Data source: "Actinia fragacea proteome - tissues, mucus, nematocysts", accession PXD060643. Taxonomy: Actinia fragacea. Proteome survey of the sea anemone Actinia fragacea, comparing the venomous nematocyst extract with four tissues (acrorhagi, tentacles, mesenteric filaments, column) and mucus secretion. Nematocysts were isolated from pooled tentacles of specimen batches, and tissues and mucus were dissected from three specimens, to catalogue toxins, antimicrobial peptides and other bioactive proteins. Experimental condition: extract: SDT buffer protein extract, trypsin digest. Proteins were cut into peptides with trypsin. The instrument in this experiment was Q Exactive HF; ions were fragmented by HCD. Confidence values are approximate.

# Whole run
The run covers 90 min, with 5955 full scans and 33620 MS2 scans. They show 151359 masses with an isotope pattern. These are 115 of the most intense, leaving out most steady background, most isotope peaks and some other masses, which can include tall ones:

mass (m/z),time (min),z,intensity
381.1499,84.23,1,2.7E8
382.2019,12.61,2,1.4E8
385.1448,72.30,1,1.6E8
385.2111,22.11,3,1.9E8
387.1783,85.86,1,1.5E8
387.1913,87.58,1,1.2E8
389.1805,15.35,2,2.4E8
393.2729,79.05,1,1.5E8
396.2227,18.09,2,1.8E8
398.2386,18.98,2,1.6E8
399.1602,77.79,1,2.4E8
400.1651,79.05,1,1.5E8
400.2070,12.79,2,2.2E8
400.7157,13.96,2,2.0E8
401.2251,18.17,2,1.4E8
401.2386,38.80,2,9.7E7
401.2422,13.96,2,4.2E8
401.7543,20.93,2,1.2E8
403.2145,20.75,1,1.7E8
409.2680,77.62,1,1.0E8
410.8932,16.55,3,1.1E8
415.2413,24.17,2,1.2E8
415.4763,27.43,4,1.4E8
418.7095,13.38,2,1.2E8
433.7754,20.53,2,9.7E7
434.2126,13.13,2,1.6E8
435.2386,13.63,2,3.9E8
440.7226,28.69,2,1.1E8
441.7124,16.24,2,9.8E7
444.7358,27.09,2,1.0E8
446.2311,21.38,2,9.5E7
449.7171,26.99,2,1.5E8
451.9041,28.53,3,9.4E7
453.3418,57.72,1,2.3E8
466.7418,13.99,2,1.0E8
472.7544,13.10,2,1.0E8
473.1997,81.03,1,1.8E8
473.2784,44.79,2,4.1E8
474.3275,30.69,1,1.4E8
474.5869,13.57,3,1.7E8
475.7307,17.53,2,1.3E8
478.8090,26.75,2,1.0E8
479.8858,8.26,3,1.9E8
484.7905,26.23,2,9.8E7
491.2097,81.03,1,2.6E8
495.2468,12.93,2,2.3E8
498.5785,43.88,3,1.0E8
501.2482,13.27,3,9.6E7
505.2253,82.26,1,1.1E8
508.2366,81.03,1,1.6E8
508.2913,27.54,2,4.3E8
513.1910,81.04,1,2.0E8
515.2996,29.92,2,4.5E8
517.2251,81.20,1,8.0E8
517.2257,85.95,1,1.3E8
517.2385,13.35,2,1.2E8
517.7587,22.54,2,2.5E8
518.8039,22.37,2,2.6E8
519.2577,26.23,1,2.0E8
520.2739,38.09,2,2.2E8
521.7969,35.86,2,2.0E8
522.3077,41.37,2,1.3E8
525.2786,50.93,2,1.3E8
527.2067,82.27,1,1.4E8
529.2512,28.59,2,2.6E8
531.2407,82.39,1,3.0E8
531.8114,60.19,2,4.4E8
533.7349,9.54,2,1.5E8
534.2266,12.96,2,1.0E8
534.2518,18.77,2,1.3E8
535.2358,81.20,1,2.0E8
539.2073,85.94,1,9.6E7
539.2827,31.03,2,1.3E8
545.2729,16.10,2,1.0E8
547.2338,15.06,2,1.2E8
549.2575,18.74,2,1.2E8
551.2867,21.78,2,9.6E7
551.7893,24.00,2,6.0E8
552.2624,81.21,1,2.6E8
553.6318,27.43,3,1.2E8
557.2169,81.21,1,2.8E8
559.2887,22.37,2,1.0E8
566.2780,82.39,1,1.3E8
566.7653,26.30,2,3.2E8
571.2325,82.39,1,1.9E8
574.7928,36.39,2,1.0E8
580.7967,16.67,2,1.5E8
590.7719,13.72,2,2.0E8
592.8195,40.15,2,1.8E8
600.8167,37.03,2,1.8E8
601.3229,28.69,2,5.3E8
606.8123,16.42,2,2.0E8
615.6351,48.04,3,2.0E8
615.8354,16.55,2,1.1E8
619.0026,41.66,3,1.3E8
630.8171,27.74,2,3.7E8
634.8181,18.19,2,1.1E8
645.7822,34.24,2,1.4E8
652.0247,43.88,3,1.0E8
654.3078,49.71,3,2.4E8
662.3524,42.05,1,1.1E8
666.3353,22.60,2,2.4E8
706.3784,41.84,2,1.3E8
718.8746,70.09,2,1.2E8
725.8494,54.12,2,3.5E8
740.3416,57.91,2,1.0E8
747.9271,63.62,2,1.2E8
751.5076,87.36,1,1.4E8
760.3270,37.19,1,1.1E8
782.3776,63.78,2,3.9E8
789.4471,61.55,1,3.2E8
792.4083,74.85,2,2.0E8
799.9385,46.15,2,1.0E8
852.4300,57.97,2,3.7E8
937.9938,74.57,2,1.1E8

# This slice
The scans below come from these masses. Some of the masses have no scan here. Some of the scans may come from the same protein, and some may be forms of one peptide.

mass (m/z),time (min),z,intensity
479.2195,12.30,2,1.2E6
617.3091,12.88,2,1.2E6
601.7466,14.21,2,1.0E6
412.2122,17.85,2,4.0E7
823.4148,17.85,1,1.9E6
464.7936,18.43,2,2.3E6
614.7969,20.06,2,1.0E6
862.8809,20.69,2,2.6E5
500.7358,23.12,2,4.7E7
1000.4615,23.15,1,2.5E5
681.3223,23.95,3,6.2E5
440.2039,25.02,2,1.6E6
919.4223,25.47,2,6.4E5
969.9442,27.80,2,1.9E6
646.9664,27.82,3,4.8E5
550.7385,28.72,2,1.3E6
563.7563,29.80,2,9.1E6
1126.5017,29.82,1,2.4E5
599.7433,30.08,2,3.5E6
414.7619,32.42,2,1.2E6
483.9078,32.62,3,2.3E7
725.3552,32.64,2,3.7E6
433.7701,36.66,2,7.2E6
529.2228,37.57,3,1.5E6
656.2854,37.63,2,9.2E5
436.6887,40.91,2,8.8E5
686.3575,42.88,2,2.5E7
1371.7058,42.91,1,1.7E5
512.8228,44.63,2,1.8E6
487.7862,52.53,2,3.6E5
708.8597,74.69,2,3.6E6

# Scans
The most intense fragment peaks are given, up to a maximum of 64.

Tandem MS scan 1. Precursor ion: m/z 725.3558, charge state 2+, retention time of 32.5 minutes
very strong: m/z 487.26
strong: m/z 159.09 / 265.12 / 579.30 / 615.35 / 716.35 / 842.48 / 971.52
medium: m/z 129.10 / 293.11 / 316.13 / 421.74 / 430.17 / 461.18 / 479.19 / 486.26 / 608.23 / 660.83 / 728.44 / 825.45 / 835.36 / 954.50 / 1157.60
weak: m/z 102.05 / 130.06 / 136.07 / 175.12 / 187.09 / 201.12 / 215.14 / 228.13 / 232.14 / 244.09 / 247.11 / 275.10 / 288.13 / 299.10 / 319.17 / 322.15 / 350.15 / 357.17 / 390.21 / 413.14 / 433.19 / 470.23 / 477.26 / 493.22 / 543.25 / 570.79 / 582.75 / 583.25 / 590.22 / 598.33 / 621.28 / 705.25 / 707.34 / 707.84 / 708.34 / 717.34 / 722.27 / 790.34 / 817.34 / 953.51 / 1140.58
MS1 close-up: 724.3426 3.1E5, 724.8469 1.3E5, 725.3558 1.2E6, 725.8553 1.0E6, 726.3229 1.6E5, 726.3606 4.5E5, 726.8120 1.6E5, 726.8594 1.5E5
Annotation: 175.12 -> y1 +R | 232.14 -> y2 +G | 319.17 -> y3 +S | 390.21 -> y4 +A | 487.26 -> y5 +P | 615.35 -> y6 +K | 728.44 -> y7 +L | 842.48 -> y8 +N | 421.74 -> y8^2 | 971.52 -> y9 +E | 486.26 -> y9^2 | 1157.60 -> y10 +W | 579.30 -> y10^2 | 660.83 -> y11^2 +Y | 293.11 -> b2 +EY | 479.19 -> b3 +W | 608.23 -> b4 +E | 722.27 -> b5 +N | 835.36 -> b6 +L | 470.23 -> y5-17 | 598.33 -> y6-17 | 825.45 -> y8-17 | 953.51 -> y9-18 | 954.50 -> y9-17 | 477.26 -> y9-18^2 | 1140.58 -> y10-17 | 570.79 -> y10-17^2 | 275.10 -> b2-18 | 461.18 -> b3-18 | 590.22 -> b4-18 | 705.25 -> b5-17 | 817.34 -> b6-18 | 102.05 -> a1 | 265.12 -> a2 | 716.35 -> prec-18^2 | 228.13 -> int(NL) | 244.09 -> int(EN) | 288.13 -> int(WE-28) | 316.13 -> int(WE) | 322.15 -> int(YW-28) | 350.15 -> int(YW) | 357.17 -> int(ENL) | 430.17 -> int(WEN) | 543.25 -> int(WENL) | 136.07 -> immonium Y | 159.09 -> immonium W
Suggested sequence: EYWENLKPASGR 99%

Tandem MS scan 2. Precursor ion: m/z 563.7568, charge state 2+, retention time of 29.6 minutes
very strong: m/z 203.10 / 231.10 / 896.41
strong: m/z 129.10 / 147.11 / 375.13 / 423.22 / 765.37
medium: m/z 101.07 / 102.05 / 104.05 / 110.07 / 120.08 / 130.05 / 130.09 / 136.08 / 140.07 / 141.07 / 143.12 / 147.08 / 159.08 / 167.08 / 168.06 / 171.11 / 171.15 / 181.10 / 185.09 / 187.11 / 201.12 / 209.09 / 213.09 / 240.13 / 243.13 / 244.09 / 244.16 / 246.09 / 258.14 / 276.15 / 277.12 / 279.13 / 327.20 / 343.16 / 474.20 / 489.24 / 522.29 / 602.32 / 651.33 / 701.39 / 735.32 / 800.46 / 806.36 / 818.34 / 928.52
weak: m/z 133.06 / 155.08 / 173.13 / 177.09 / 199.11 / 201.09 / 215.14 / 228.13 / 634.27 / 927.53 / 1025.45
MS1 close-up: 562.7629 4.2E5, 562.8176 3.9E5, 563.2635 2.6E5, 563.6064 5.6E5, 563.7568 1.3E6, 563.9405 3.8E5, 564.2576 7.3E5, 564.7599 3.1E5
Annotation: 147.11 -> y1 +K | 276.15 -> y2 +E | 423.22 -> y3 +F | 522.29 -> y4 +V | 651.33 -> y5 +E | 765.37 -> y6 +N | 896.41 -> y7 +M | 1025.45 -> y8 +E | 231.10 -> b2 +TE | 129.10 -> y1-18 | 130.09 -> y1-17 | 258.14 -> y2-18 | 213.09 -> b2-18 | 203.10 -> a2 | 244.09 -> int(NE) | 246.09 -> int(MN) | 277.12 -> int(FE) | 343.16 -> int(NEV) | 375.13 -> int(EMN) | 474.20 -> int(MNEV) | 102.05 -> immonium E | 104.05 -> immonium M | 120.08 -> immonium F
Suggested sequence: TEMNEVFEK 99%

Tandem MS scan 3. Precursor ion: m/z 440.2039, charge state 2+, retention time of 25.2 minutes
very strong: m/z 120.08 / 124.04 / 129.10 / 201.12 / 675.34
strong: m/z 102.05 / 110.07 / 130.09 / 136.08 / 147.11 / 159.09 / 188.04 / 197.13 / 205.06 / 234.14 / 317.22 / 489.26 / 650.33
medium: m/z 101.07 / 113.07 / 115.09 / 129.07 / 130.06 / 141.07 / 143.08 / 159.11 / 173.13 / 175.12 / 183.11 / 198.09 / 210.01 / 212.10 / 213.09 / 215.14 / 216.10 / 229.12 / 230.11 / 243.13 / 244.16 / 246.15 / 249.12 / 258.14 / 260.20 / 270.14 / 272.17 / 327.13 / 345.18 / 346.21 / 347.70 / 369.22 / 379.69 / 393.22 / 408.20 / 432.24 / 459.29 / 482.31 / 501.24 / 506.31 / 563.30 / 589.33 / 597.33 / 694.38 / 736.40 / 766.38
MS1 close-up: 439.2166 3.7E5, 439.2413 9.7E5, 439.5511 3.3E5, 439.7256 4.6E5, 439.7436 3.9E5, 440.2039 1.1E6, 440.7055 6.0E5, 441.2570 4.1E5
Annotation: 147.11 -> y1 +K | 260.20 -> y2 +L | 317.22 -> y3 +G | 432.24 -> y4 +D | 489.26 -> y5 +G | 675.34 -> y6 +W | 205.06 -> b2 +GM(ox) | 129.10 -> y1-18 | 130.09 -> y1-17 | 141.07 -> b2-64 | 408.20 -> prec-64^2 | 159.09 -> immonium W
Suggested sequence: GM(ox)WGDGLK 99%

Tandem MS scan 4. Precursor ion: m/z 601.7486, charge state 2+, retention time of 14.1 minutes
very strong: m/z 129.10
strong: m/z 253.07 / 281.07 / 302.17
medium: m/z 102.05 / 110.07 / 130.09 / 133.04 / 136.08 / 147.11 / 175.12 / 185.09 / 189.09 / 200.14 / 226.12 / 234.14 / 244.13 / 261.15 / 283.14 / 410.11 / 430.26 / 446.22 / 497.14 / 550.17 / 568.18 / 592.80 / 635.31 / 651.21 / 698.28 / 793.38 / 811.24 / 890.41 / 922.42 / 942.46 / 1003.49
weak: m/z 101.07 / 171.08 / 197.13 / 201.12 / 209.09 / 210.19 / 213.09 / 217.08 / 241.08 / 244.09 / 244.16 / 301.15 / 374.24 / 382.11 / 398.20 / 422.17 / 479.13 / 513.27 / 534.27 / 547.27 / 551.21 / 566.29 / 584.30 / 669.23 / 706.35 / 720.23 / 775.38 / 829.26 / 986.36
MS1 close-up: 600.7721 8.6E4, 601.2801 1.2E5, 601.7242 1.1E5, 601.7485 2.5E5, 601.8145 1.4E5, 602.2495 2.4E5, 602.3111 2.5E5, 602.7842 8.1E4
Annotation: 147.11 -> y1 +K | 261.15 -> y2 +N | 374.24 -> y3 +I | 534.27 -> y4 +C(cam) | 635.31 -> y5 +T | 706.35 -> y6 +A | 793.38 -> y7 +S | 922.42 -> y8 +E | 281.07 -> b2 +C(pyrocam)H | 410.11 -> b3 +E | 497.14 -> b4 +S | 568.18 -> b5 +A | 669.23 -> b6 +T | 829.26 -> b7 +C(cam) | 129.10 -> y1-18 | 130.09 -> y1-17 | 244.13 -> y2-17 | 775.38 -> y7-18 | 479.13 -> b4-18 | 550.17 -> b5-18 | 651.21 -> b6-18 | 811.24 -> b7-18 | 253.07 -> a2 | 382.11 -> a3 | 189.09 -> int(ES-28) | 217.08 -> int(ES) | 102.05 -> immonium E | 110.07 -> immonium H | 133.04 -> immonium C(cam)
Suggested sequence: C(pyrocam)HESATC(cam)INK 75%

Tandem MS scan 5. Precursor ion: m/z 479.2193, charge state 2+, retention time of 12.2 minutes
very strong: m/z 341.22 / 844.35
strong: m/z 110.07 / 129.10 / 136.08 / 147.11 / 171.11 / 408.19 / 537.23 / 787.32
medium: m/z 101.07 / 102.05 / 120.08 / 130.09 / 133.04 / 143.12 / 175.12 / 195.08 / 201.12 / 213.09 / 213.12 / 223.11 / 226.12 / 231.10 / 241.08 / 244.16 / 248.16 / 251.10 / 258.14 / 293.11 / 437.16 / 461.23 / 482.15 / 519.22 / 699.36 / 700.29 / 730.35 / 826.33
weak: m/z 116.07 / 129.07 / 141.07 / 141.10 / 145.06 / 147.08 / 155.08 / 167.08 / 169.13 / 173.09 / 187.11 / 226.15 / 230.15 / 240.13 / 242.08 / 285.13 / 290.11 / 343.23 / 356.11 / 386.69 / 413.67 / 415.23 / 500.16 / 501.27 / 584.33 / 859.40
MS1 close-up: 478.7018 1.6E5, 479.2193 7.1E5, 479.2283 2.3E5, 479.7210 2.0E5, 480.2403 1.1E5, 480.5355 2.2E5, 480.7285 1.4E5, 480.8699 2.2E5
Annotation: 147.11 -> y1 +K | 248.16 -> y2 +T | 408.19 -> y3 +C(cam) | 537.23 -> y4 +E | 700.29 -> y5 +Y | 787.32 -> y6 +S | 844.35 -> y7 +G | 171.11 -> b2 +IG | 258.14 -> b3 +S | 129.10 -> y1-18 | 130.09 -> y1-17 | 519.22 -> y4-18 | 826.33 -> y7-18 | 413.67 -> y7-18^2 | 240.13 -> b3-18 | 143.12 -> a2 | 230.15 -> a3 | 145.06 -> int(GS) | 223.11 -> int(SY-28) | 251.10 -> int(SY) | 293.11 -> int(YE) | 437.16 -> int(GSYE) | 102.05 -> immonium E | 133.04 -> immonium C(cam) | 136.08 -> immonium Y
Suggested sequence: IGSYEC(cam)TK 99%

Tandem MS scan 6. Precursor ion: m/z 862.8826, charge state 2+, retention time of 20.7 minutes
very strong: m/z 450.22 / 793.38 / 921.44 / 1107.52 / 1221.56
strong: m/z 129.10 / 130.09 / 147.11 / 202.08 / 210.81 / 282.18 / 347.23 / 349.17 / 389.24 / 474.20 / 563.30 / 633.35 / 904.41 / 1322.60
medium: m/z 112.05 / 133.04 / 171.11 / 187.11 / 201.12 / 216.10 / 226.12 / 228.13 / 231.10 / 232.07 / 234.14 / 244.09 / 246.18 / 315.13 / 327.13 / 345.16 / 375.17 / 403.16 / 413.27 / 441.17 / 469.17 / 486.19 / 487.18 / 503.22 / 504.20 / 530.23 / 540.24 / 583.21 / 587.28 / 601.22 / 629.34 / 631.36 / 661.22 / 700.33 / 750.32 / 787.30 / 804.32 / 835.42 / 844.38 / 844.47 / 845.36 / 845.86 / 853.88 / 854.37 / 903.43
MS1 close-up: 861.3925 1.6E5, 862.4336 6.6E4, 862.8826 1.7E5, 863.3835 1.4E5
Annotation: 147.11 -> y1 +K | 246.18 -> y2 +V | 347.23 -> y3 +T | 633.35 -> y6 +GTQ | 793.38 -> y7 +C(cam) | 921.44 -> y8 +Q | 1107.52 -> y9 +W | 1221.56 -> y10 +N | 1322.60 -> y11 +T | 202.08 -> b3 +SGG | 403.16 -> b5 +SN | 504.20 -> b6 +T | 804.32 -> b8 +NW | 129.10 -> y1-18 | 130.09 -> y1-17 | 903.43 -> y8-18 | 904.41 -> y8-17 | 486.19 -> b6-18 | 487.18 -> b6-17 | 601.22 -> b7-17 | 787.30 -> b8-17 | 853.88 -> prec-18^2 | 854.37 -> prec-17^2 | 201.12 -> int(TV) | 216.10 -> int(NT) | 133.04 -> immonium C(cam)
Suggested sequence: SGGSNTNWQC(cam)GTQTVK 99%

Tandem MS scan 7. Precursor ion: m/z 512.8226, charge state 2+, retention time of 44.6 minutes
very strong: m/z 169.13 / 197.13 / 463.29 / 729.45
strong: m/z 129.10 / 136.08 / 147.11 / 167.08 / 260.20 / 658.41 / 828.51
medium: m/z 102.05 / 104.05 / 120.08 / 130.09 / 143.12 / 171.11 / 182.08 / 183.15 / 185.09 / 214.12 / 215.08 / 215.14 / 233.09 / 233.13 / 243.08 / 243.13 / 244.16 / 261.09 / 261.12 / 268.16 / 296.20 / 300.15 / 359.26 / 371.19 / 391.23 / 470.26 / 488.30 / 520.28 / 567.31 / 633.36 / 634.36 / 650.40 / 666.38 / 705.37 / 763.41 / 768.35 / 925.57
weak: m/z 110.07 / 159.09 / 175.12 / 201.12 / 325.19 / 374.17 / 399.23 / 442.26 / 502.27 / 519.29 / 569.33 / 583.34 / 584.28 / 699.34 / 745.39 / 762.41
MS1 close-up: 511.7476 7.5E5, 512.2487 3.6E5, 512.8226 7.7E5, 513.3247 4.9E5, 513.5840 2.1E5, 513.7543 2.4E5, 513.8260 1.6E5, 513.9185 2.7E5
Annotation: 147.11 -> y1 +K | 260.20 -> y2 +L | 359.26 -> y3 +V | 488.30 -> y4 +E | 658.41 -> y6 +GI | 729.45 -> y7 +A | 828.51 -> y8 +V | 925.57 -> y9 +P | 463.29 -> y9^2 | 197.13 -> b2 +VP | 296.20 -> b3 +V | 666.38 -> b7 | 129.10 -> y1-18 | 130.09 -> y1-17 | 169.13 -> a2 | 143.12 -> int(VA-28) | 171.11 -> int(VA) | 215.14 -> int(IE-28) | 243.13 -> int(IE) | 268.16 -> int(PVA) | 300.15 -> int(GIE) | 325.19 -> int(PVAG) | 371.19 -> int(AGIE) | 567.31 -> int(PVAGIE) | 102.05 -> immonium E
Suggested sequence: VPVAGIEVLK 99%

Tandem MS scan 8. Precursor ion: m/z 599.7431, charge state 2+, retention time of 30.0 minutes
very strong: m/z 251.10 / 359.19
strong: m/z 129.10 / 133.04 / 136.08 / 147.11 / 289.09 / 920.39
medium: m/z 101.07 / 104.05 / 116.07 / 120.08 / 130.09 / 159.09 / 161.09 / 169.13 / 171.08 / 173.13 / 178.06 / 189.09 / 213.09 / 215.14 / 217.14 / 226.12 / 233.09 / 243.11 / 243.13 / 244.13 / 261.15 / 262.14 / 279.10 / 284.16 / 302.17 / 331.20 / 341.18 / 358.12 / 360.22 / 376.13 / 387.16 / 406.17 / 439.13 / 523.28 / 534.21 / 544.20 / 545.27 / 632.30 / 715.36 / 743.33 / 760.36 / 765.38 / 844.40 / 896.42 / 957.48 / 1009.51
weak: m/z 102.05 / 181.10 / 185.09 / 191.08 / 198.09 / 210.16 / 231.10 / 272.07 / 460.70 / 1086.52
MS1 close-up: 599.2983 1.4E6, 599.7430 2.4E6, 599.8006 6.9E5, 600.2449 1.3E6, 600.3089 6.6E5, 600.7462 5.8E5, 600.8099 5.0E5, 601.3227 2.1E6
Annotation: 147.11 -> y1 +K | 262.14 -> y2 +D | 359.19 -> y3 +P | 545.27 -> y4 +W | 632.30 -> y5 +S | 760.36 -> y6 +Q | 920.39 -> y7 +C(cam) | 460.70 -> y7^2 | 279.10 -> b2 +DY | 439.13 -> b3 +C(cam) | 129.10 -> y1-18 | 130.09 -> y1-17 | 244.13 -> y2-18 | 341.18 -> y3-18 | 743.33 -> y6-17 | 251.10 -> a2 | 185.09 -> int(PD-28) | 213.09 -> int(PD) | 289.09 -> int(C(cam)Q) | 358.12 -> int(C(cam)QS-18) | 376.13 -> int(C(cam)QS) | 101.07 -> immonium Q | 133.04 -> immonium C(cam) | 136.08 -> immonium Y | 159.09 -> immonium W
Suggested sequence: DYC(cam)QSWPDK 99%

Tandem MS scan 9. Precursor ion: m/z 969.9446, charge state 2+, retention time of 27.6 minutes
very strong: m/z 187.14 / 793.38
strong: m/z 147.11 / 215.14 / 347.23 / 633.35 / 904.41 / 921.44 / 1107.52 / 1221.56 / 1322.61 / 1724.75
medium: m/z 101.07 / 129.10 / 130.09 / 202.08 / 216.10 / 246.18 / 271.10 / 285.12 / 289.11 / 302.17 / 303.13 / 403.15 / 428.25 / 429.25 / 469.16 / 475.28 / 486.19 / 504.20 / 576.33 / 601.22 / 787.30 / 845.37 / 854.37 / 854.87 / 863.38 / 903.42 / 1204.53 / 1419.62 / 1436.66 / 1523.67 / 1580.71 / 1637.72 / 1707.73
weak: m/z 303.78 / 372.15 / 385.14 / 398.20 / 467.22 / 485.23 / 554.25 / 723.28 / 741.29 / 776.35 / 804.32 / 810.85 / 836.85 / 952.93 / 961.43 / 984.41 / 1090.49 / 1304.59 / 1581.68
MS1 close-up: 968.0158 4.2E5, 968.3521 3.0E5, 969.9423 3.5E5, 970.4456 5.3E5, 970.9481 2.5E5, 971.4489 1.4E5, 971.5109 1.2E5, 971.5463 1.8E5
Compared with scan 6, the neutral mass is about 214.12 Da heavier. The peaks in common include that scan's y2, y3, y6, y7, y8, y9, y10 and y11.
Annotation: 147.11 -> y1 +K | 246.18 -> y2 +V | 347.23 -> y3 +T | 475.28 -> y4 +Q | 576.33 -> y5 +T | 633.35 -> y6 +G | 793.38 -> y7 +C(cam) | 921.44 -> y8 +Q | 1107.52 -> y9 +W | 1221.56 -> y10 +N | 1322.61 -> y11 +T | 1436.66 -> y12 +N | 1523.67 -> y13 +S | 1580.71 -> y14 +G | 1637.72 -> y15 +G | 1724.75 -> y16 +S | 215.14 -> b2 +TI | 302.17 -> b3 +S | 129.10 -> y1-18 | 130.09 -> y1-17 | 776.35 -> y7-17 | 903.42 -> y8-18 | 904.41 -> y8-17 | 1090.49 -> y9-17 | 1204.53 -> y10-17 | 1304.59 -> y11-18 | 1419.62 -> y12-17 | 810.85 -> y15-17^2 | 1707.73 -> y16-17 | 854.37 -> y16-17^2 | 398.20 -> b5-18 | 485.23 -> b6-18 | 187.14 -> a2 | 961.43 -> prec-17^2 | 202.08 -> int(SN) | 216.10 -> int(NT) | 285.12 -> int(SNT-18) | 289.11 -> int(SGGS) | 303.13 -> int(SNT) | 101.07 -> immonium Q | 854.87 -> y16-17^2 iso1
Suggested sequence: TISGGSNTNWQC(cam)GTQTVK 99%

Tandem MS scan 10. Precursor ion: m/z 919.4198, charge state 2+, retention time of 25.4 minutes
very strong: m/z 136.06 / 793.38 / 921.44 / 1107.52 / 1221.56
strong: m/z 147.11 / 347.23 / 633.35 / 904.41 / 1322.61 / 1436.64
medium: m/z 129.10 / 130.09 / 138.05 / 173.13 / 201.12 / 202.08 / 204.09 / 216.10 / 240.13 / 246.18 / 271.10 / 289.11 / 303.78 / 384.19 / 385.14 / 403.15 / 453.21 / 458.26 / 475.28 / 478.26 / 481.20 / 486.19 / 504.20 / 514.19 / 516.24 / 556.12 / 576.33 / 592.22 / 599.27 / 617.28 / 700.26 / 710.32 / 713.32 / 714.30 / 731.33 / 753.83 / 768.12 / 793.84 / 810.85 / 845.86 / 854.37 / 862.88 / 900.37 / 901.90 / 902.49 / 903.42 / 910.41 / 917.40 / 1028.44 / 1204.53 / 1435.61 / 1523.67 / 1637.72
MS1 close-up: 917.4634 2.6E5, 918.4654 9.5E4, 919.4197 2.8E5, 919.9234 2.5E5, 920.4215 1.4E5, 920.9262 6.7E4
Against scan 9, this peptide measures about 101.05 Da lighter. The peaks in common include scan 9's y7, y8, y9, y10, y11, y12, y13 and y15. Shifted by that mass: scan 9's b3 to 201.12 (b2 here).
Annotation: 147.11 -> y1 +K | 246.18 -> y2 +V | 347.23 -> y3 +T | 475.28 -> y4 +Q | 576.33 -> y5 +T | 633.35 -> y6 +G | 793.38 -> y7 +C(cam) | 921.44 -> y8 +Q | 1107.52 -> y9 +W | 1221.56 -> y10 +N | 1322.61 -> y11 +T | 1436.64 -> y12 +N | 1523.67 -> y13 +S | 1637.72 -> y15 +GG | 862.88 -> y16^2 +S | 201.12 -> b2 +IS | 516.24 -> b6 | 617.28 -> b7 +T | 731.33 -> b8 +N | 917.40 -> b9 +W | 129.10 -> y1-18 | 130.09 -> y1-17 | 458.26 -> y4-17 | 903.42 -> y8-18 | 904.41 -> y8-17 | 1204.53 -> y10-17 | 710.32 -> y12-17^2 | 753.83 -> y13-17^2 | 810.85 -> y15-17^2 | 854.37 -> y16-17^2 | 240.13 -> b3-18 | 384.19 -> b5-18 | 599.27 -> b7-18 | 713.32 -> b8-18 | 714.30 -> b8-17 | 900.37 -> b9-17 | 1028.44 -> b10-17 | 173.13 -> a2 | 910.41 -> prec-18^2 | 202.08 -> int(SN) | 216.10 -> int(NT) | 289.11 -> int(SGGS)
Suggested sequence: ISGGSNTNWQC(cam)GTQTVK 90%

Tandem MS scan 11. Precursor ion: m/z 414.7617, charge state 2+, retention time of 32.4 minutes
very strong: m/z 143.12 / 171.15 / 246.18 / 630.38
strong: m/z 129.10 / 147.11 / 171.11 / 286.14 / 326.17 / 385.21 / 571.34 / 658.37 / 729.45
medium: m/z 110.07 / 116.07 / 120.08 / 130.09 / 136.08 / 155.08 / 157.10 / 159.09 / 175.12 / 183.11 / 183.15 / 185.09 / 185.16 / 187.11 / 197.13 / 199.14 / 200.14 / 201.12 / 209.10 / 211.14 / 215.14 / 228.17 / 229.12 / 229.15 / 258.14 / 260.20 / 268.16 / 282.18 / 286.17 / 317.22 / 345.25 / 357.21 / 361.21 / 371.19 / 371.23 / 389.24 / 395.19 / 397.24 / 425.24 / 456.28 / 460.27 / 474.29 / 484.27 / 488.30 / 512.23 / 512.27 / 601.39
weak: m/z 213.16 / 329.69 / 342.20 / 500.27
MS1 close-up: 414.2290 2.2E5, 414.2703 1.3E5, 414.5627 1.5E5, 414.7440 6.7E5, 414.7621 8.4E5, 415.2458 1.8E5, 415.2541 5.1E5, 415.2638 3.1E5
Annotation: 147.11 -> y1 +K | 260.20 -> y2 +L | 488.30 -> y4 +DL | 729.45 -> y6 +IQ | 213.16 -> b2 +VI | 129.10 -> y1-18 | 130.09 -> y1-17 | 185.16 -> a2
Suggested sequence: VIQDLLK 35%; or VAGIEVLK 35%; or PSTVVVVK 15%

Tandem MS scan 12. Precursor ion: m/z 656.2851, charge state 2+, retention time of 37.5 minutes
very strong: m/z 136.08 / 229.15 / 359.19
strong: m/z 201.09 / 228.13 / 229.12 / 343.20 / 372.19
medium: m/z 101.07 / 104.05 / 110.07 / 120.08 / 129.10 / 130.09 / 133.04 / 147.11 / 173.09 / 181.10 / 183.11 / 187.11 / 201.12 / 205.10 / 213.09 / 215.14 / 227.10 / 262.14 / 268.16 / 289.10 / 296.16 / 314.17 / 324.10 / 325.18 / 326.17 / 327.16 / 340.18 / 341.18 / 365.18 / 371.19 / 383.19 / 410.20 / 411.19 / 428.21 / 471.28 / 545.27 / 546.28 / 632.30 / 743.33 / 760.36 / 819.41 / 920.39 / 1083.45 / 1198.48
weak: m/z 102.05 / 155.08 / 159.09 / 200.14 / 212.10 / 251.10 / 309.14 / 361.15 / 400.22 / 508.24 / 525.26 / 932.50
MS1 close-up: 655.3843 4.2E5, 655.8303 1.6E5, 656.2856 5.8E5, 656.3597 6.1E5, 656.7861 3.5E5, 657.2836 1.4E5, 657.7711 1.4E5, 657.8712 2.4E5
Compared with scan 8, the neutral mass is about 113.08 Da heavier. Recurring here: that scan's y1, y2, y3, y4, y5, y6 and y7.
Annotation: 147.11 -> y1 +K | 262.14 -> y2 +D | 359.19 -> y3 +P | 545.27 -> y4 +W | 632.30 -> y5 +S | 760.36 -> y6 +Q | 920.39 -> y7 +C(cam) | 1083.45 -> y8 +Y | 1198.48 -> y9 +D | 229.12 -> b2 +LD | 129.10 -> y1-18 | 130.09 -> y1-17 | 341.18 -> y3-18 | 743.33 -> y6-17 | 201.12 -> a2 | 101.07 -> immonium Q | 133.04 -> immonium C(cam) | 136.08 -> immonium Y | 159.09 -> immonium W
Suggested sequence: LDYC(cam)QSWPDK 99%

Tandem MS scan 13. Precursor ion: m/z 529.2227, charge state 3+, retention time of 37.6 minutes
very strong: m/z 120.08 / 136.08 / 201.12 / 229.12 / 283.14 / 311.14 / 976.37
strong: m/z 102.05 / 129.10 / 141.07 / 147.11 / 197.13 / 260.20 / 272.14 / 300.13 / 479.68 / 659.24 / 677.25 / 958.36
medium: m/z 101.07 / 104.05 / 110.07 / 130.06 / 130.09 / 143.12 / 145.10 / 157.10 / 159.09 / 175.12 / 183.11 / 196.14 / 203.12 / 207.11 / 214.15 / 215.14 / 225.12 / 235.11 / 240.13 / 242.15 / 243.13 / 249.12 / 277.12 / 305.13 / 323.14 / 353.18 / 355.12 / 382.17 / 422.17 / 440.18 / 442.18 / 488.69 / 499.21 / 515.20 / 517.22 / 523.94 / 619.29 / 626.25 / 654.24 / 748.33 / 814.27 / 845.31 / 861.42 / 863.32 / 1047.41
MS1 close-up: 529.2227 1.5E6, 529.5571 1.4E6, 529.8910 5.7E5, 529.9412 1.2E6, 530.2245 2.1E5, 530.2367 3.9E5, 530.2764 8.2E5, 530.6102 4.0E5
Annotation: -
Suggested sequence: unidentified

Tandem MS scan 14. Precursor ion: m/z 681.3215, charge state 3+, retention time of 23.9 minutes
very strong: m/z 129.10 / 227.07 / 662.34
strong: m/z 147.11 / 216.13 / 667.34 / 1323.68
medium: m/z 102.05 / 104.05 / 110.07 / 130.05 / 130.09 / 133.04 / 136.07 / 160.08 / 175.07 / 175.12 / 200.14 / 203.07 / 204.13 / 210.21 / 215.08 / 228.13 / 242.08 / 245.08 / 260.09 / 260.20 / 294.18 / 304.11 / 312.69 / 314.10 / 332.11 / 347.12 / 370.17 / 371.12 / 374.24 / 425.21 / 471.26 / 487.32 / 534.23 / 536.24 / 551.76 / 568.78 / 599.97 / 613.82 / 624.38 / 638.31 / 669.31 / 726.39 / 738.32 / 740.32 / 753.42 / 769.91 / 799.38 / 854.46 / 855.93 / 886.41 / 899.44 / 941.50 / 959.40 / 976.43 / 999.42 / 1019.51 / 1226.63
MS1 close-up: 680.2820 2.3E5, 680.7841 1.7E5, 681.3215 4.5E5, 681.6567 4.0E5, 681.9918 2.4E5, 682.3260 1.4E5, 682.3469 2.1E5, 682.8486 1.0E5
Annotation: 147.11 -> y1 +K | 260.20 -> y2 +L | 374.24 -> y3 +N | 487.32 -> y4 +I | 624.38 -> y5 +H | 312.69 -> y5^2 | 753.42 -> y6 +E | 854.46 -> y7 +T | 941.50 -> y8 +S | 471.26 -> y8^2 | 1226.63 -> y11 +PST | 613.82 -> y11^2 | 1323.68 -> y12 +P | 662.34 -> y12^2 | 726.39 -> y13^2 +K | 769.91 -> y14^2 +S | 855.93 -> y16^2 +GD | 899.44 -> y17^2 +S | 599.97 -> y17^3 | 638.31 -> y18^3 +D | 130.05 -> b1 +(ac)-S | 245.08 -> b2 +D | 332.11 -> b3 +S | 129.10 -> y1-18 | 130.09 -> y1-17 | 227.07 -> b2-18 | 314.10 -> b3-18 | 371.12 -> b4-18 | 102.05 -> a1 | 304.11 -> a3 | 175.07 -> int(DS-28) | 200.14 -> int(IN-28) | 203.07 -> int(DS) | 216.13 -> int(SK) | 228.13 -> int(IN) | 242.08 -> int(DSG-18) | 260.09 -> int(DSG) | 347.12 -> int(SGDS) | 110.07 -> immonium H
Suggested sequence: (ac)-SDSGDSKPPSTSTEHINLK 90%

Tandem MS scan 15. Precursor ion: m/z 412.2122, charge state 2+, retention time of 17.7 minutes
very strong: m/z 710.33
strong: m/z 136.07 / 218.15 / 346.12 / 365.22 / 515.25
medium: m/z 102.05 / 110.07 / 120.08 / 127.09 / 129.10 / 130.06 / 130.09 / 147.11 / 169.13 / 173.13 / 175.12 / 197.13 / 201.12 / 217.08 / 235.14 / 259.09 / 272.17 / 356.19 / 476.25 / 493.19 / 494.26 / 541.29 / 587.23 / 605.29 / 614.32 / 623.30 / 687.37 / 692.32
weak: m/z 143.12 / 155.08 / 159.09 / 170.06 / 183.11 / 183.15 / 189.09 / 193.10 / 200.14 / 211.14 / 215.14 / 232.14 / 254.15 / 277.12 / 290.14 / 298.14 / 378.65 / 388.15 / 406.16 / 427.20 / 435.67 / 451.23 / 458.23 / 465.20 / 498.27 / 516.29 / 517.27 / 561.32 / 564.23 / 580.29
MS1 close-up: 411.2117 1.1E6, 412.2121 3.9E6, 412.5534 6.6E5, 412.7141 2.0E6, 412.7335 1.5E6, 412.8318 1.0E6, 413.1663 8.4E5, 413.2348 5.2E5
Annotation: 147.11 -> y1 +K | 218.15 -> y2 +A | 365.22 -> y3 +F | 494.26 -> y4 +E | 623.30 -> y5 +E | 710.33 -> y6 +S | 201.12 -> b2 +IS | 129.10 -> y1-18 | 130.09 -> y1-17 | 200.14 -> y2-18 | 476.25 -> y4-18 | 605.29 -> y5-18 | 692.32 -> y6-18 | 183.11 -> b2-18 | 173.13 -> a2 | 189.09 -> int(SE-28) | 217.08 -> int(SE) | 259.09 -> int(EE) | 277.12 -> int(EF) | 346.12 -> int(SEE) | 388.15 -> int(EEF-18) | 406.16 -> int(EEF) | 493.19 -> int(SEEF) | 102.05 -> immonium E | 120.08 -> immonium F
Suggested sequence: ISEEFAK 99%

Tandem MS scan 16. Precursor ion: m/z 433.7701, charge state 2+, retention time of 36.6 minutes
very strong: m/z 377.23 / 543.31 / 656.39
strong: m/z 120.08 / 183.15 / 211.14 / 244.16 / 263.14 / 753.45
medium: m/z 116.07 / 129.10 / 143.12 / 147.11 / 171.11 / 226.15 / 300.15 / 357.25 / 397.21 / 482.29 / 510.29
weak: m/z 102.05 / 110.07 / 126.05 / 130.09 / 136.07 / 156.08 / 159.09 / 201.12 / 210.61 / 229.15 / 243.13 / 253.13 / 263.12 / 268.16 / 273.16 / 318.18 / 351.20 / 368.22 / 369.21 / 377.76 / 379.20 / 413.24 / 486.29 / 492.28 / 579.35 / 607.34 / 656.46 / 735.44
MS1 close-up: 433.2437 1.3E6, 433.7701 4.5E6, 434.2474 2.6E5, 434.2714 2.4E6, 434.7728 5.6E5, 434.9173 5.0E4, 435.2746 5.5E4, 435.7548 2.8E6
Annotation: 147.11 -> y1 +K | 244.16 -> y2 +P | 357.25 -> y3 +L | 486.29 -> y4 +E | 543.31 -> y5 +G | 656.39 -> y6 +L | 753.45 -> y7 +P | 377.23 -> y7^2 | 211.14 -> b2 +IP | 510.29 -> b5 +LGE | 129.10 -> y1-18 | 130.09 -> y1-17 | 226.15 -> y2-18 | 735.44 -> y7-18 | 368.22 -> y7-18^2 | 492.28 -> b5-18 | 183.15 -> a2 | 482.29 -> a5 | 143.12 -> int(LG-28) | 171.11 -> int(LG) | 243.13 -> int(EL) | 268.16 -> int(PLG) | 300.15 -> int(LGE) | 397.21 -> int(PLGE) | 413.24 -> int(LGEL) | 607.34 -> int(PLGELP) | 102.05 -> immonium E
Suggested sequence: IPLGELPK 99%

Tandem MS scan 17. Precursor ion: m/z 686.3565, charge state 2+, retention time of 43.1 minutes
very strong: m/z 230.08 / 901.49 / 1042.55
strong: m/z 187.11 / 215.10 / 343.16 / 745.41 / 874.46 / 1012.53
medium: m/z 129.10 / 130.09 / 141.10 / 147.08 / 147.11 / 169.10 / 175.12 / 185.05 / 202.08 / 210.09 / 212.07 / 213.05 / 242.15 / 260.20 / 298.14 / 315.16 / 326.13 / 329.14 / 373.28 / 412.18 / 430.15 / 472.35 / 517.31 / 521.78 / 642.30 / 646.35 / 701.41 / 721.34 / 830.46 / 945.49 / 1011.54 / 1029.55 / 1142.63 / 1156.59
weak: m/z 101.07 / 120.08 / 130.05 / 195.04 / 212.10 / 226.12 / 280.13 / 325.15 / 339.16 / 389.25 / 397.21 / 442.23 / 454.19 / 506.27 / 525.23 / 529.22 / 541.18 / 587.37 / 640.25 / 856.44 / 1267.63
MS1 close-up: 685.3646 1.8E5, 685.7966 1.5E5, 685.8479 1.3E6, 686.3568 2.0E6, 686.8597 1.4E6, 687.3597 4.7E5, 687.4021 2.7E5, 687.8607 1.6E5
Annotation: 175.12 -> y1 +R | 389.25 -> y3 +TI | 517.31 -> y4 +Q | 646.35 -> y5 +E | 745.41 -> y6 +V | 874.46 -> y7 +E | 945.49 -> y8 +A | 1042.55 -> y9 +P | 521.78 -> y9^2 | 1156.59 -> y10 +N | 215.10 -> b2 +DV | 329.14 -> b3 +N | 856.44 -> y7-18 | 187.11 -> a2 | 280.13 -> int(PAE-18) | 298.14 -> int(PAE) | 397.21 -> int(PAEV) | 412.18 -> int(NPAE) | 101.07 -> immonium Q
Suggested sequence: DVNPAEVEQTIR via the M+1 peak 90%

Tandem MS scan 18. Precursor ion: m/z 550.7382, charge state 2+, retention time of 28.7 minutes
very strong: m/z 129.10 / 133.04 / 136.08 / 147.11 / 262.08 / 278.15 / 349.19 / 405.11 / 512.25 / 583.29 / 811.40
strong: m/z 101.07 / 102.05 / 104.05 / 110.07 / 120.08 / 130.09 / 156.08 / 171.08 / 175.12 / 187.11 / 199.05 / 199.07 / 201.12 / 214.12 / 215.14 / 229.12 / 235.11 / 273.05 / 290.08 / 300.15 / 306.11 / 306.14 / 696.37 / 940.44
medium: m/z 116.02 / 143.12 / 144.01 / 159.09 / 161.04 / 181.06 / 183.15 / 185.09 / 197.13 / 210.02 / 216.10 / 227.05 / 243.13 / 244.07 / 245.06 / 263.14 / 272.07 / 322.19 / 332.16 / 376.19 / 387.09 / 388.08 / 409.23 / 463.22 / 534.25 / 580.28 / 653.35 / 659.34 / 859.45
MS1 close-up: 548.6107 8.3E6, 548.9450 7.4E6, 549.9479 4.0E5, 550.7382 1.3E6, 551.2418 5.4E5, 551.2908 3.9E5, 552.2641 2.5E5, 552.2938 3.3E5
Annotation: 147.11 -> y1 +K | 278.15 -> y2 +M | 349.19 -> y3 +A | 512.25 -> y4 +Y | 583.29 -> y5 +A | 696.37 -> y6 +I | 811.40 -> y7 +D | 940.44 -> y8 +E | 290.08 -> b2 +C(cam)E | 405.11 -> b3 +D | 129.10 -> y1-18 | 130.09 -> y1-17 | 332.16 -> y3-17 | 272.07 -> b2-18 | 387.09 -> b3-18 | 133.04 -> a1 | 262.08 -> a2 | 201.12 -> int(DI-28) | 229.12 -> int(DI) | 235.11 -> int(AY) | 300.15 -> int(DIA) | 306.14 -> int(AYA) | 463.22 -> int(DIAY) | 102.05 -> immonium E | 104.05 -> immonium M | 136.08 -> immonium Y
Suggested sequence: C(cam)EDIAYAMK 99%

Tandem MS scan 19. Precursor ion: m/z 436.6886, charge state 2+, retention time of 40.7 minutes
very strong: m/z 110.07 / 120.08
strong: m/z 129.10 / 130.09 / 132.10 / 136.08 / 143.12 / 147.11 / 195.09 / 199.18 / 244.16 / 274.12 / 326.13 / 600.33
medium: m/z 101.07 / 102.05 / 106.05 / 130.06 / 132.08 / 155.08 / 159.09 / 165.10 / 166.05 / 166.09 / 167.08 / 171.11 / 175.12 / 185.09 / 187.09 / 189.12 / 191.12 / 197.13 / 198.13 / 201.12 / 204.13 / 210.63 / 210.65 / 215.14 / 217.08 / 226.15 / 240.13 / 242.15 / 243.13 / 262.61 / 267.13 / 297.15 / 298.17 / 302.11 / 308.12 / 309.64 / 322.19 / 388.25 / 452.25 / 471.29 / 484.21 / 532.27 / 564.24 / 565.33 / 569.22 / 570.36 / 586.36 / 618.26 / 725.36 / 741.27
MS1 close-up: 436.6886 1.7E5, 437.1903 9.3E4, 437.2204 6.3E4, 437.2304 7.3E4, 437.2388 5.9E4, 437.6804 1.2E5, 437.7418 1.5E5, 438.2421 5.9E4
Annotation: 132.10 -> y1 +L | 189.12 -> y2 +G | 195.09 -> b2 +HG | 326.13 -> b3 +M | 569.22 -> b5 +WG | 741.27 -> b7 +DG | 171.11 -> y2-18 | 308.12 -> b3-18 | 110.07 -> immonium H | 159.09 -> immonium W
Suggested sequence: HGMWGDGL 98%

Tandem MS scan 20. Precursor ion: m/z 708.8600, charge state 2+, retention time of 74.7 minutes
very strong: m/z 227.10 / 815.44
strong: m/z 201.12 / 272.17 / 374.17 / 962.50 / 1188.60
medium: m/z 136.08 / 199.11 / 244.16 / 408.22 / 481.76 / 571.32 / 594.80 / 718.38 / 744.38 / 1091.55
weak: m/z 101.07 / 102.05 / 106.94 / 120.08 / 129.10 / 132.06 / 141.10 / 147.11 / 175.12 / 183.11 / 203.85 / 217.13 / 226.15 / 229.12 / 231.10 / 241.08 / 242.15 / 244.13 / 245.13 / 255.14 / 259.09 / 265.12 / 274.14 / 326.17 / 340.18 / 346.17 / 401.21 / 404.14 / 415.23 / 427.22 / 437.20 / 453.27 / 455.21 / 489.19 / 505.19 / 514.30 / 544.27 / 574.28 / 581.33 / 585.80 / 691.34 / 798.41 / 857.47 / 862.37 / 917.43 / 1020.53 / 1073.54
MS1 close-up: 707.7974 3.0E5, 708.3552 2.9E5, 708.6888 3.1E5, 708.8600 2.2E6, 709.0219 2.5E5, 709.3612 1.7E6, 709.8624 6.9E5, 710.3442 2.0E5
Annotation: 175.12 -> y1 +R | 272.17 -> y2 +P | 401.21 -> y3 +E | 514.30 -> y4 +L | 571.32 -> y5 +G | 718.38 -> y6 +F | 815.44 -> y7 +P | 408.22 -> y7^2 | 962.50 -> y8 +F | 481.76 -> y8^2 | 1091.55 -> y9 +E | 1188.60 -> y10 +P | 594.80 -> y10^2 | 229.12 -> b2 +DL | 326.17 -> b3 +P | 455.21 -> b4 +E | 255.14 -> y2-17 | 798.41 -> y7-17 | 1073.54 -> y9-18 | 585.80 -> y10-18^2 | 437.20 -> b4-18 | 201.12 -> a2 | 427.22 -> a4 | 199.11 -> int(PE-28) | 217.13 -> int(FP-28) | 227.10 -> int(PE) | 245.13 -> int(FP) | 340.18 -> int(LPE) | 374.17 -> int(PEF) | 415.23 -> int(PFGL) | 544.27 -> int(PFGLE) | 102.05 -> immonium E | 120.08 -> immonium F
Suggested sequence: DLPEFPFGLEPR 99%

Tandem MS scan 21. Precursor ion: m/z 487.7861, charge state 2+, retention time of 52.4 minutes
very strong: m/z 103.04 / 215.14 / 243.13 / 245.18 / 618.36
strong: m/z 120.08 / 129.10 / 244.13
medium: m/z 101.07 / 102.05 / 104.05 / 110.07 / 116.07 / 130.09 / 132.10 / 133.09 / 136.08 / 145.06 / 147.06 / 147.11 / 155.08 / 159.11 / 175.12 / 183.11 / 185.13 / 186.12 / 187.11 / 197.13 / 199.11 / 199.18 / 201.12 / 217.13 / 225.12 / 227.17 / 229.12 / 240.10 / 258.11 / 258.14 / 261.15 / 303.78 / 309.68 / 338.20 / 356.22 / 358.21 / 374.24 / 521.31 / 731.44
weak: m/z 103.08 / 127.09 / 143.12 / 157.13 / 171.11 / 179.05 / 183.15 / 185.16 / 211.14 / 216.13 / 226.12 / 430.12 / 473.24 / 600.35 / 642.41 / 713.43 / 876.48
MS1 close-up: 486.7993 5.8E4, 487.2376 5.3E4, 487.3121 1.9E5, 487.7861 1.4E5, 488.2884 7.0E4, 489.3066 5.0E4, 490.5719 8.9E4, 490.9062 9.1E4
Annotation: 147.11 -> y1 +K | 261.15 -> y2 +N | 374.24 -> y3 +L | 521.31 -> y4 +F | 618.36 -> y5 +P | 309.68 -> y5^2 | 731.44 -> y6 +L | 145.06 -> b2 +SG | 244.13 -> b3 +V | 129.10 -> y1-18 | 130.09 -> y1-17 | 226.12 -> b3-18 | 216.13 -> a3 | 358.21 -> int(LPF) | 120.08 -> immonium F
Suggested sequence: SGVLPFLNK 99%

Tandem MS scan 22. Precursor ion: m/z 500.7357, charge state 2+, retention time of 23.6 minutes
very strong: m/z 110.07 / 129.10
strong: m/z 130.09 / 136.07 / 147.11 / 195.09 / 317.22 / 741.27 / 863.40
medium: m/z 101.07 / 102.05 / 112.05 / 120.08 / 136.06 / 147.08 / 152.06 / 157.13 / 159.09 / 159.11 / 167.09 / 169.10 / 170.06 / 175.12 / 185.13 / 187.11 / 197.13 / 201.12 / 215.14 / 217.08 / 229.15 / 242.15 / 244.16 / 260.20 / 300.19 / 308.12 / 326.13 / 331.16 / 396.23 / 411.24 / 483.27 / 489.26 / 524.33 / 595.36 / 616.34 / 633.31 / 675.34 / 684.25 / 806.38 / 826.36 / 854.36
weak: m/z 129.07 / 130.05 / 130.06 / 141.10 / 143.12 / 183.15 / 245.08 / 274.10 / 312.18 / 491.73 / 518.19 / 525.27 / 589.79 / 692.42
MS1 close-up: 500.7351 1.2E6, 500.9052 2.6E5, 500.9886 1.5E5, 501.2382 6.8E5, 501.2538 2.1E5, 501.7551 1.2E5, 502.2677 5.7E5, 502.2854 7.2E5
Against scan 19, the neutral mass is about 128.09 Da heavier. The peaks in common include scan 19's b2, b3 and b7. Shifted by that mass: scan 19's y1 to 260.20 (y2 here), y2 to 317.22 (y3 here).
Annotation: 147.11 -> y1 +K | 260.20 -> y2 +L | 317.22 -> y3 +G | 489.26 -> y5 +GD | 675.34 -> y6 +W | 806.38 -> y7 +M | 863.40 -> y8 +G | 195.09 -> b2 +HG | 326.13 -> b3 +M | 684.25 -> b6 +WGD | 741.27 -> b7 +G | 854.36 -> b8 +L | 129.10 -> y1-18 | 130.09 -> y1-17 | 300.19 -> y3-17 | 308.12 -> b3-18 | 167.09 -> a2 | 826.36 -> a8 | 491.73 -> prec-18^2 | 110.07 -> immonium H | 159.09 -> immonium W
Suggested sequence: HGMWGDGLK 99%

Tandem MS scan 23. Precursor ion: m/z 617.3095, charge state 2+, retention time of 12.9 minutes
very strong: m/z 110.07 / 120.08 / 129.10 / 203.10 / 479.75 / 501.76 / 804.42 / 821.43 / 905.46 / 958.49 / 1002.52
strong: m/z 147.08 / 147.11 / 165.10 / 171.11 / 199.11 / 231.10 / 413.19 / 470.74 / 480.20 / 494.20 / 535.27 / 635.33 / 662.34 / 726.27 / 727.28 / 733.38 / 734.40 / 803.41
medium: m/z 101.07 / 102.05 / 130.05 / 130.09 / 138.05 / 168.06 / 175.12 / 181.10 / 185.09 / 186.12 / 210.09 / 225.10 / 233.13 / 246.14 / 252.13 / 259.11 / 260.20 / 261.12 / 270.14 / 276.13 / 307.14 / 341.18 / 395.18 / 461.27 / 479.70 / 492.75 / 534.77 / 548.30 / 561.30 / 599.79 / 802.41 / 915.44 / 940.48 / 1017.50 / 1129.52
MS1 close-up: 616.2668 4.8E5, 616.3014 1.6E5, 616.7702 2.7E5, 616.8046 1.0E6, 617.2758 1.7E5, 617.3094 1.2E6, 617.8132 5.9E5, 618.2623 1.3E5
Annotation: 147.11 -> y1 +K | 260.20 -> y2 +L | 461.27 -> y5 +GGS | 548.30 -> y6 +S | 635.33 -> y7 +S | 734.40 -> y8 +V | 821.43 -> y9 +S | 958.49 -> y10 +H | 479.75 -> y10^2 | 276.13 -> b2 +FQ | 413.19 -> b3 +H | 129.10 -> y1-18 | 130.09 -> y1-17 | 940.48 -> y10-18 | 470.74 -> y10-18^2 | 534.77 -> y11-18^2 | 535.27 -> y11-17^2 | 259.11 -> b2-17 | 395.18 -> b3-18 | 225.10 -> int(HS) | 101.07 -> immonium Q | 110.07 -> immonium H | 120.08 -> immonium F
Suggested sequence: FQHSVSSGGSLK 90%

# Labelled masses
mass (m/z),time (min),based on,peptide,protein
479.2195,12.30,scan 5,IGSYEC(cam)TK,Adhesion G protein-coupled receptor E2-like (A0A6P8HTC8)
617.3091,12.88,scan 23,FQHSVSSGGSLK,Uncharacterized protein LOC116293198 (A0A6P8HV39)
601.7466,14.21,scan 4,C(pyrocam)HESATC(cam)INK (uncertain),"Adhesion G protein-coupled receptor E2-like (A0A6P8HTC8), if the peptide is right"
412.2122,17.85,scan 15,ISEEFAK,Betaine--homocysteine S-methyltransferase 1-like (A0A6P8HSE7)
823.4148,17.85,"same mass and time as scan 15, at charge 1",ISEEFAK,Betaine--homocysteine S-methyltransferase 1-like (A0A6P8HSE7)
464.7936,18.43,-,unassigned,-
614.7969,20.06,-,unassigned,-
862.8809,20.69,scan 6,SGGSNTNWQC(cam)GTQTVK,Uncharacterized protein LOC116293198 (A0A6P8HV39)
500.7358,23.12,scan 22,HGMWGDGLK,Betaine--homocysteine S-methyltransferase 1-like (A0A6P8HSE7)
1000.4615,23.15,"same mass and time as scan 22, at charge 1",HGMWGDGLK,Betaine--homocysteine S-methyltransferase 1-like (A0A6P8HSE7)
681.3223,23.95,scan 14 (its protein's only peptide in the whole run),(ac)-SDSGDSKPPSTSTEHINLK,Small ubiquitin-related modifier (A0A6P8JFU1) (rests on one peptide)
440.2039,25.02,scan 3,GM(ox)WGDGLK,Betaine--homocysteine S-methyltransferase 1-like (A0A6P8HSE7)
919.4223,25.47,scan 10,ISGGSNTNWQC(cam)GTQTVK,Uncharacterized protein LOC116293198 (A0A6P8HV39)
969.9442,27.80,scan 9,TISGGSNTNWQC(cam)GTQTVK,Uncharacterized protein LOC116293198 (A0A6P8HV39)
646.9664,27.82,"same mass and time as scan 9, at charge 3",TISGGSNTNWQC(cam)GTQTVK,Uncharacterized protein LOC116293198 (A0A6P8HV39)
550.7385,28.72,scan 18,C(cam)EDIAYAMK,Adhesion G protein-coupled receptor E2-like (A0A6P8HTC8)
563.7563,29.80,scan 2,TEMNEVFEK,Betaine--homocysteine S-methyltransferase 1-like (A0A6P8HSE7)
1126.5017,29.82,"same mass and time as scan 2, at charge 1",TEMNEVFEK,Betaine--homocysteine S-methyltransferase 1-like (A0A6P8HSE7)
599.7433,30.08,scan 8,DYC(cam)QSWPDK,Uncharacterized protein LOC116293198 (A0A6P8HV39)
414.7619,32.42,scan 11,VIQDLLK (only a guess),-
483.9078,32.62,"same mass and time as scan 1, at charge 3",EYWENLKPASGR,Betaine--homocysteine S-methyltransferase 1-like (A0A6P8HSE7)
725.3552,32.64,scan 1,EYWENLKPASGR,Betaine--homocysteine S-methyltransferase 1-like (A0A6P8HSE7)
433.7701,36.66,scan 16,IPLGELPK,Adhesion G protein-coupled receptor E2-like (A0A6P8HTC8)
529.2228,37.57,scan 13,unassigned,-
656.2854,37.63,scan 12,LDYC(cam)QSWPDK,Uncharacterized protein LOC116293198 (A0A6P8HV39)
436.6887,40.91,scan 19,HGMWGDGL,Betaine--homocysteine S-methyltransferase 1-like (A0A6P8HSE7)
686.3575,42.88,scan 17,DVNPAEVEQTIR via the M+1 peak,"Dynein intermediate chain 3, ciliary-like (A0A6P8HFM6)"
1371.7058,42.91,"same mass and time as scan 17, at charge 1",DVNPAEVEQTIR via the M+1 peak,"Dynein intermediate chain 3, ciliary-like (A0A6P8HFM6)"
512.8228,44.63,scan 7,VPVAGIEVLK,Uncharacterized protein LOC116300933 (A0A6P8IGG1)
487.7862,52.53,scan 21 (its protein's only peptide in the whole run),SGVLPFLNK,Cohesin subunit SA-2-like (A0A6P8HS38) (rests on one peptide)
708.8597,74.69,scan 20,DLPEFPFGLEPR,Betaine--homocysteine S-methyltransferase 1-like (A0A6P8HSE7)

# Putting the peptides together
- Scans 1, 2, 3, 15, 19, 20 and 22: 7 peptides of Betaine--homocysteine S-methyltransferase 1-like (LOC116294619, A0A6P8HSE7, Actinia tenebrosa). These scans cover residues 257-268, 304-310, 322-330, 344-355 and 386-394 of its 404 residues.
- Scans 5, 16 and 18: 3 peptides of Adhesion G protein-coupled receptor E2-like (LOC116294933, A0A6P8HTC8, Actinia tenebrosa). These scans cover residues 25-32, 34-42 and 137-144 of its 253 residues. Scan 4 may belong here too.
- Scans 6, 8, 9, 10, 12 and 23: 6 peptides of Uncharacterized protein LOC116293198 (LOC116293198, A0A6P8HV39, Actinia tenebrosa). These scans cover residues 50-59, 139-150 and 167-184 of its 214 residues.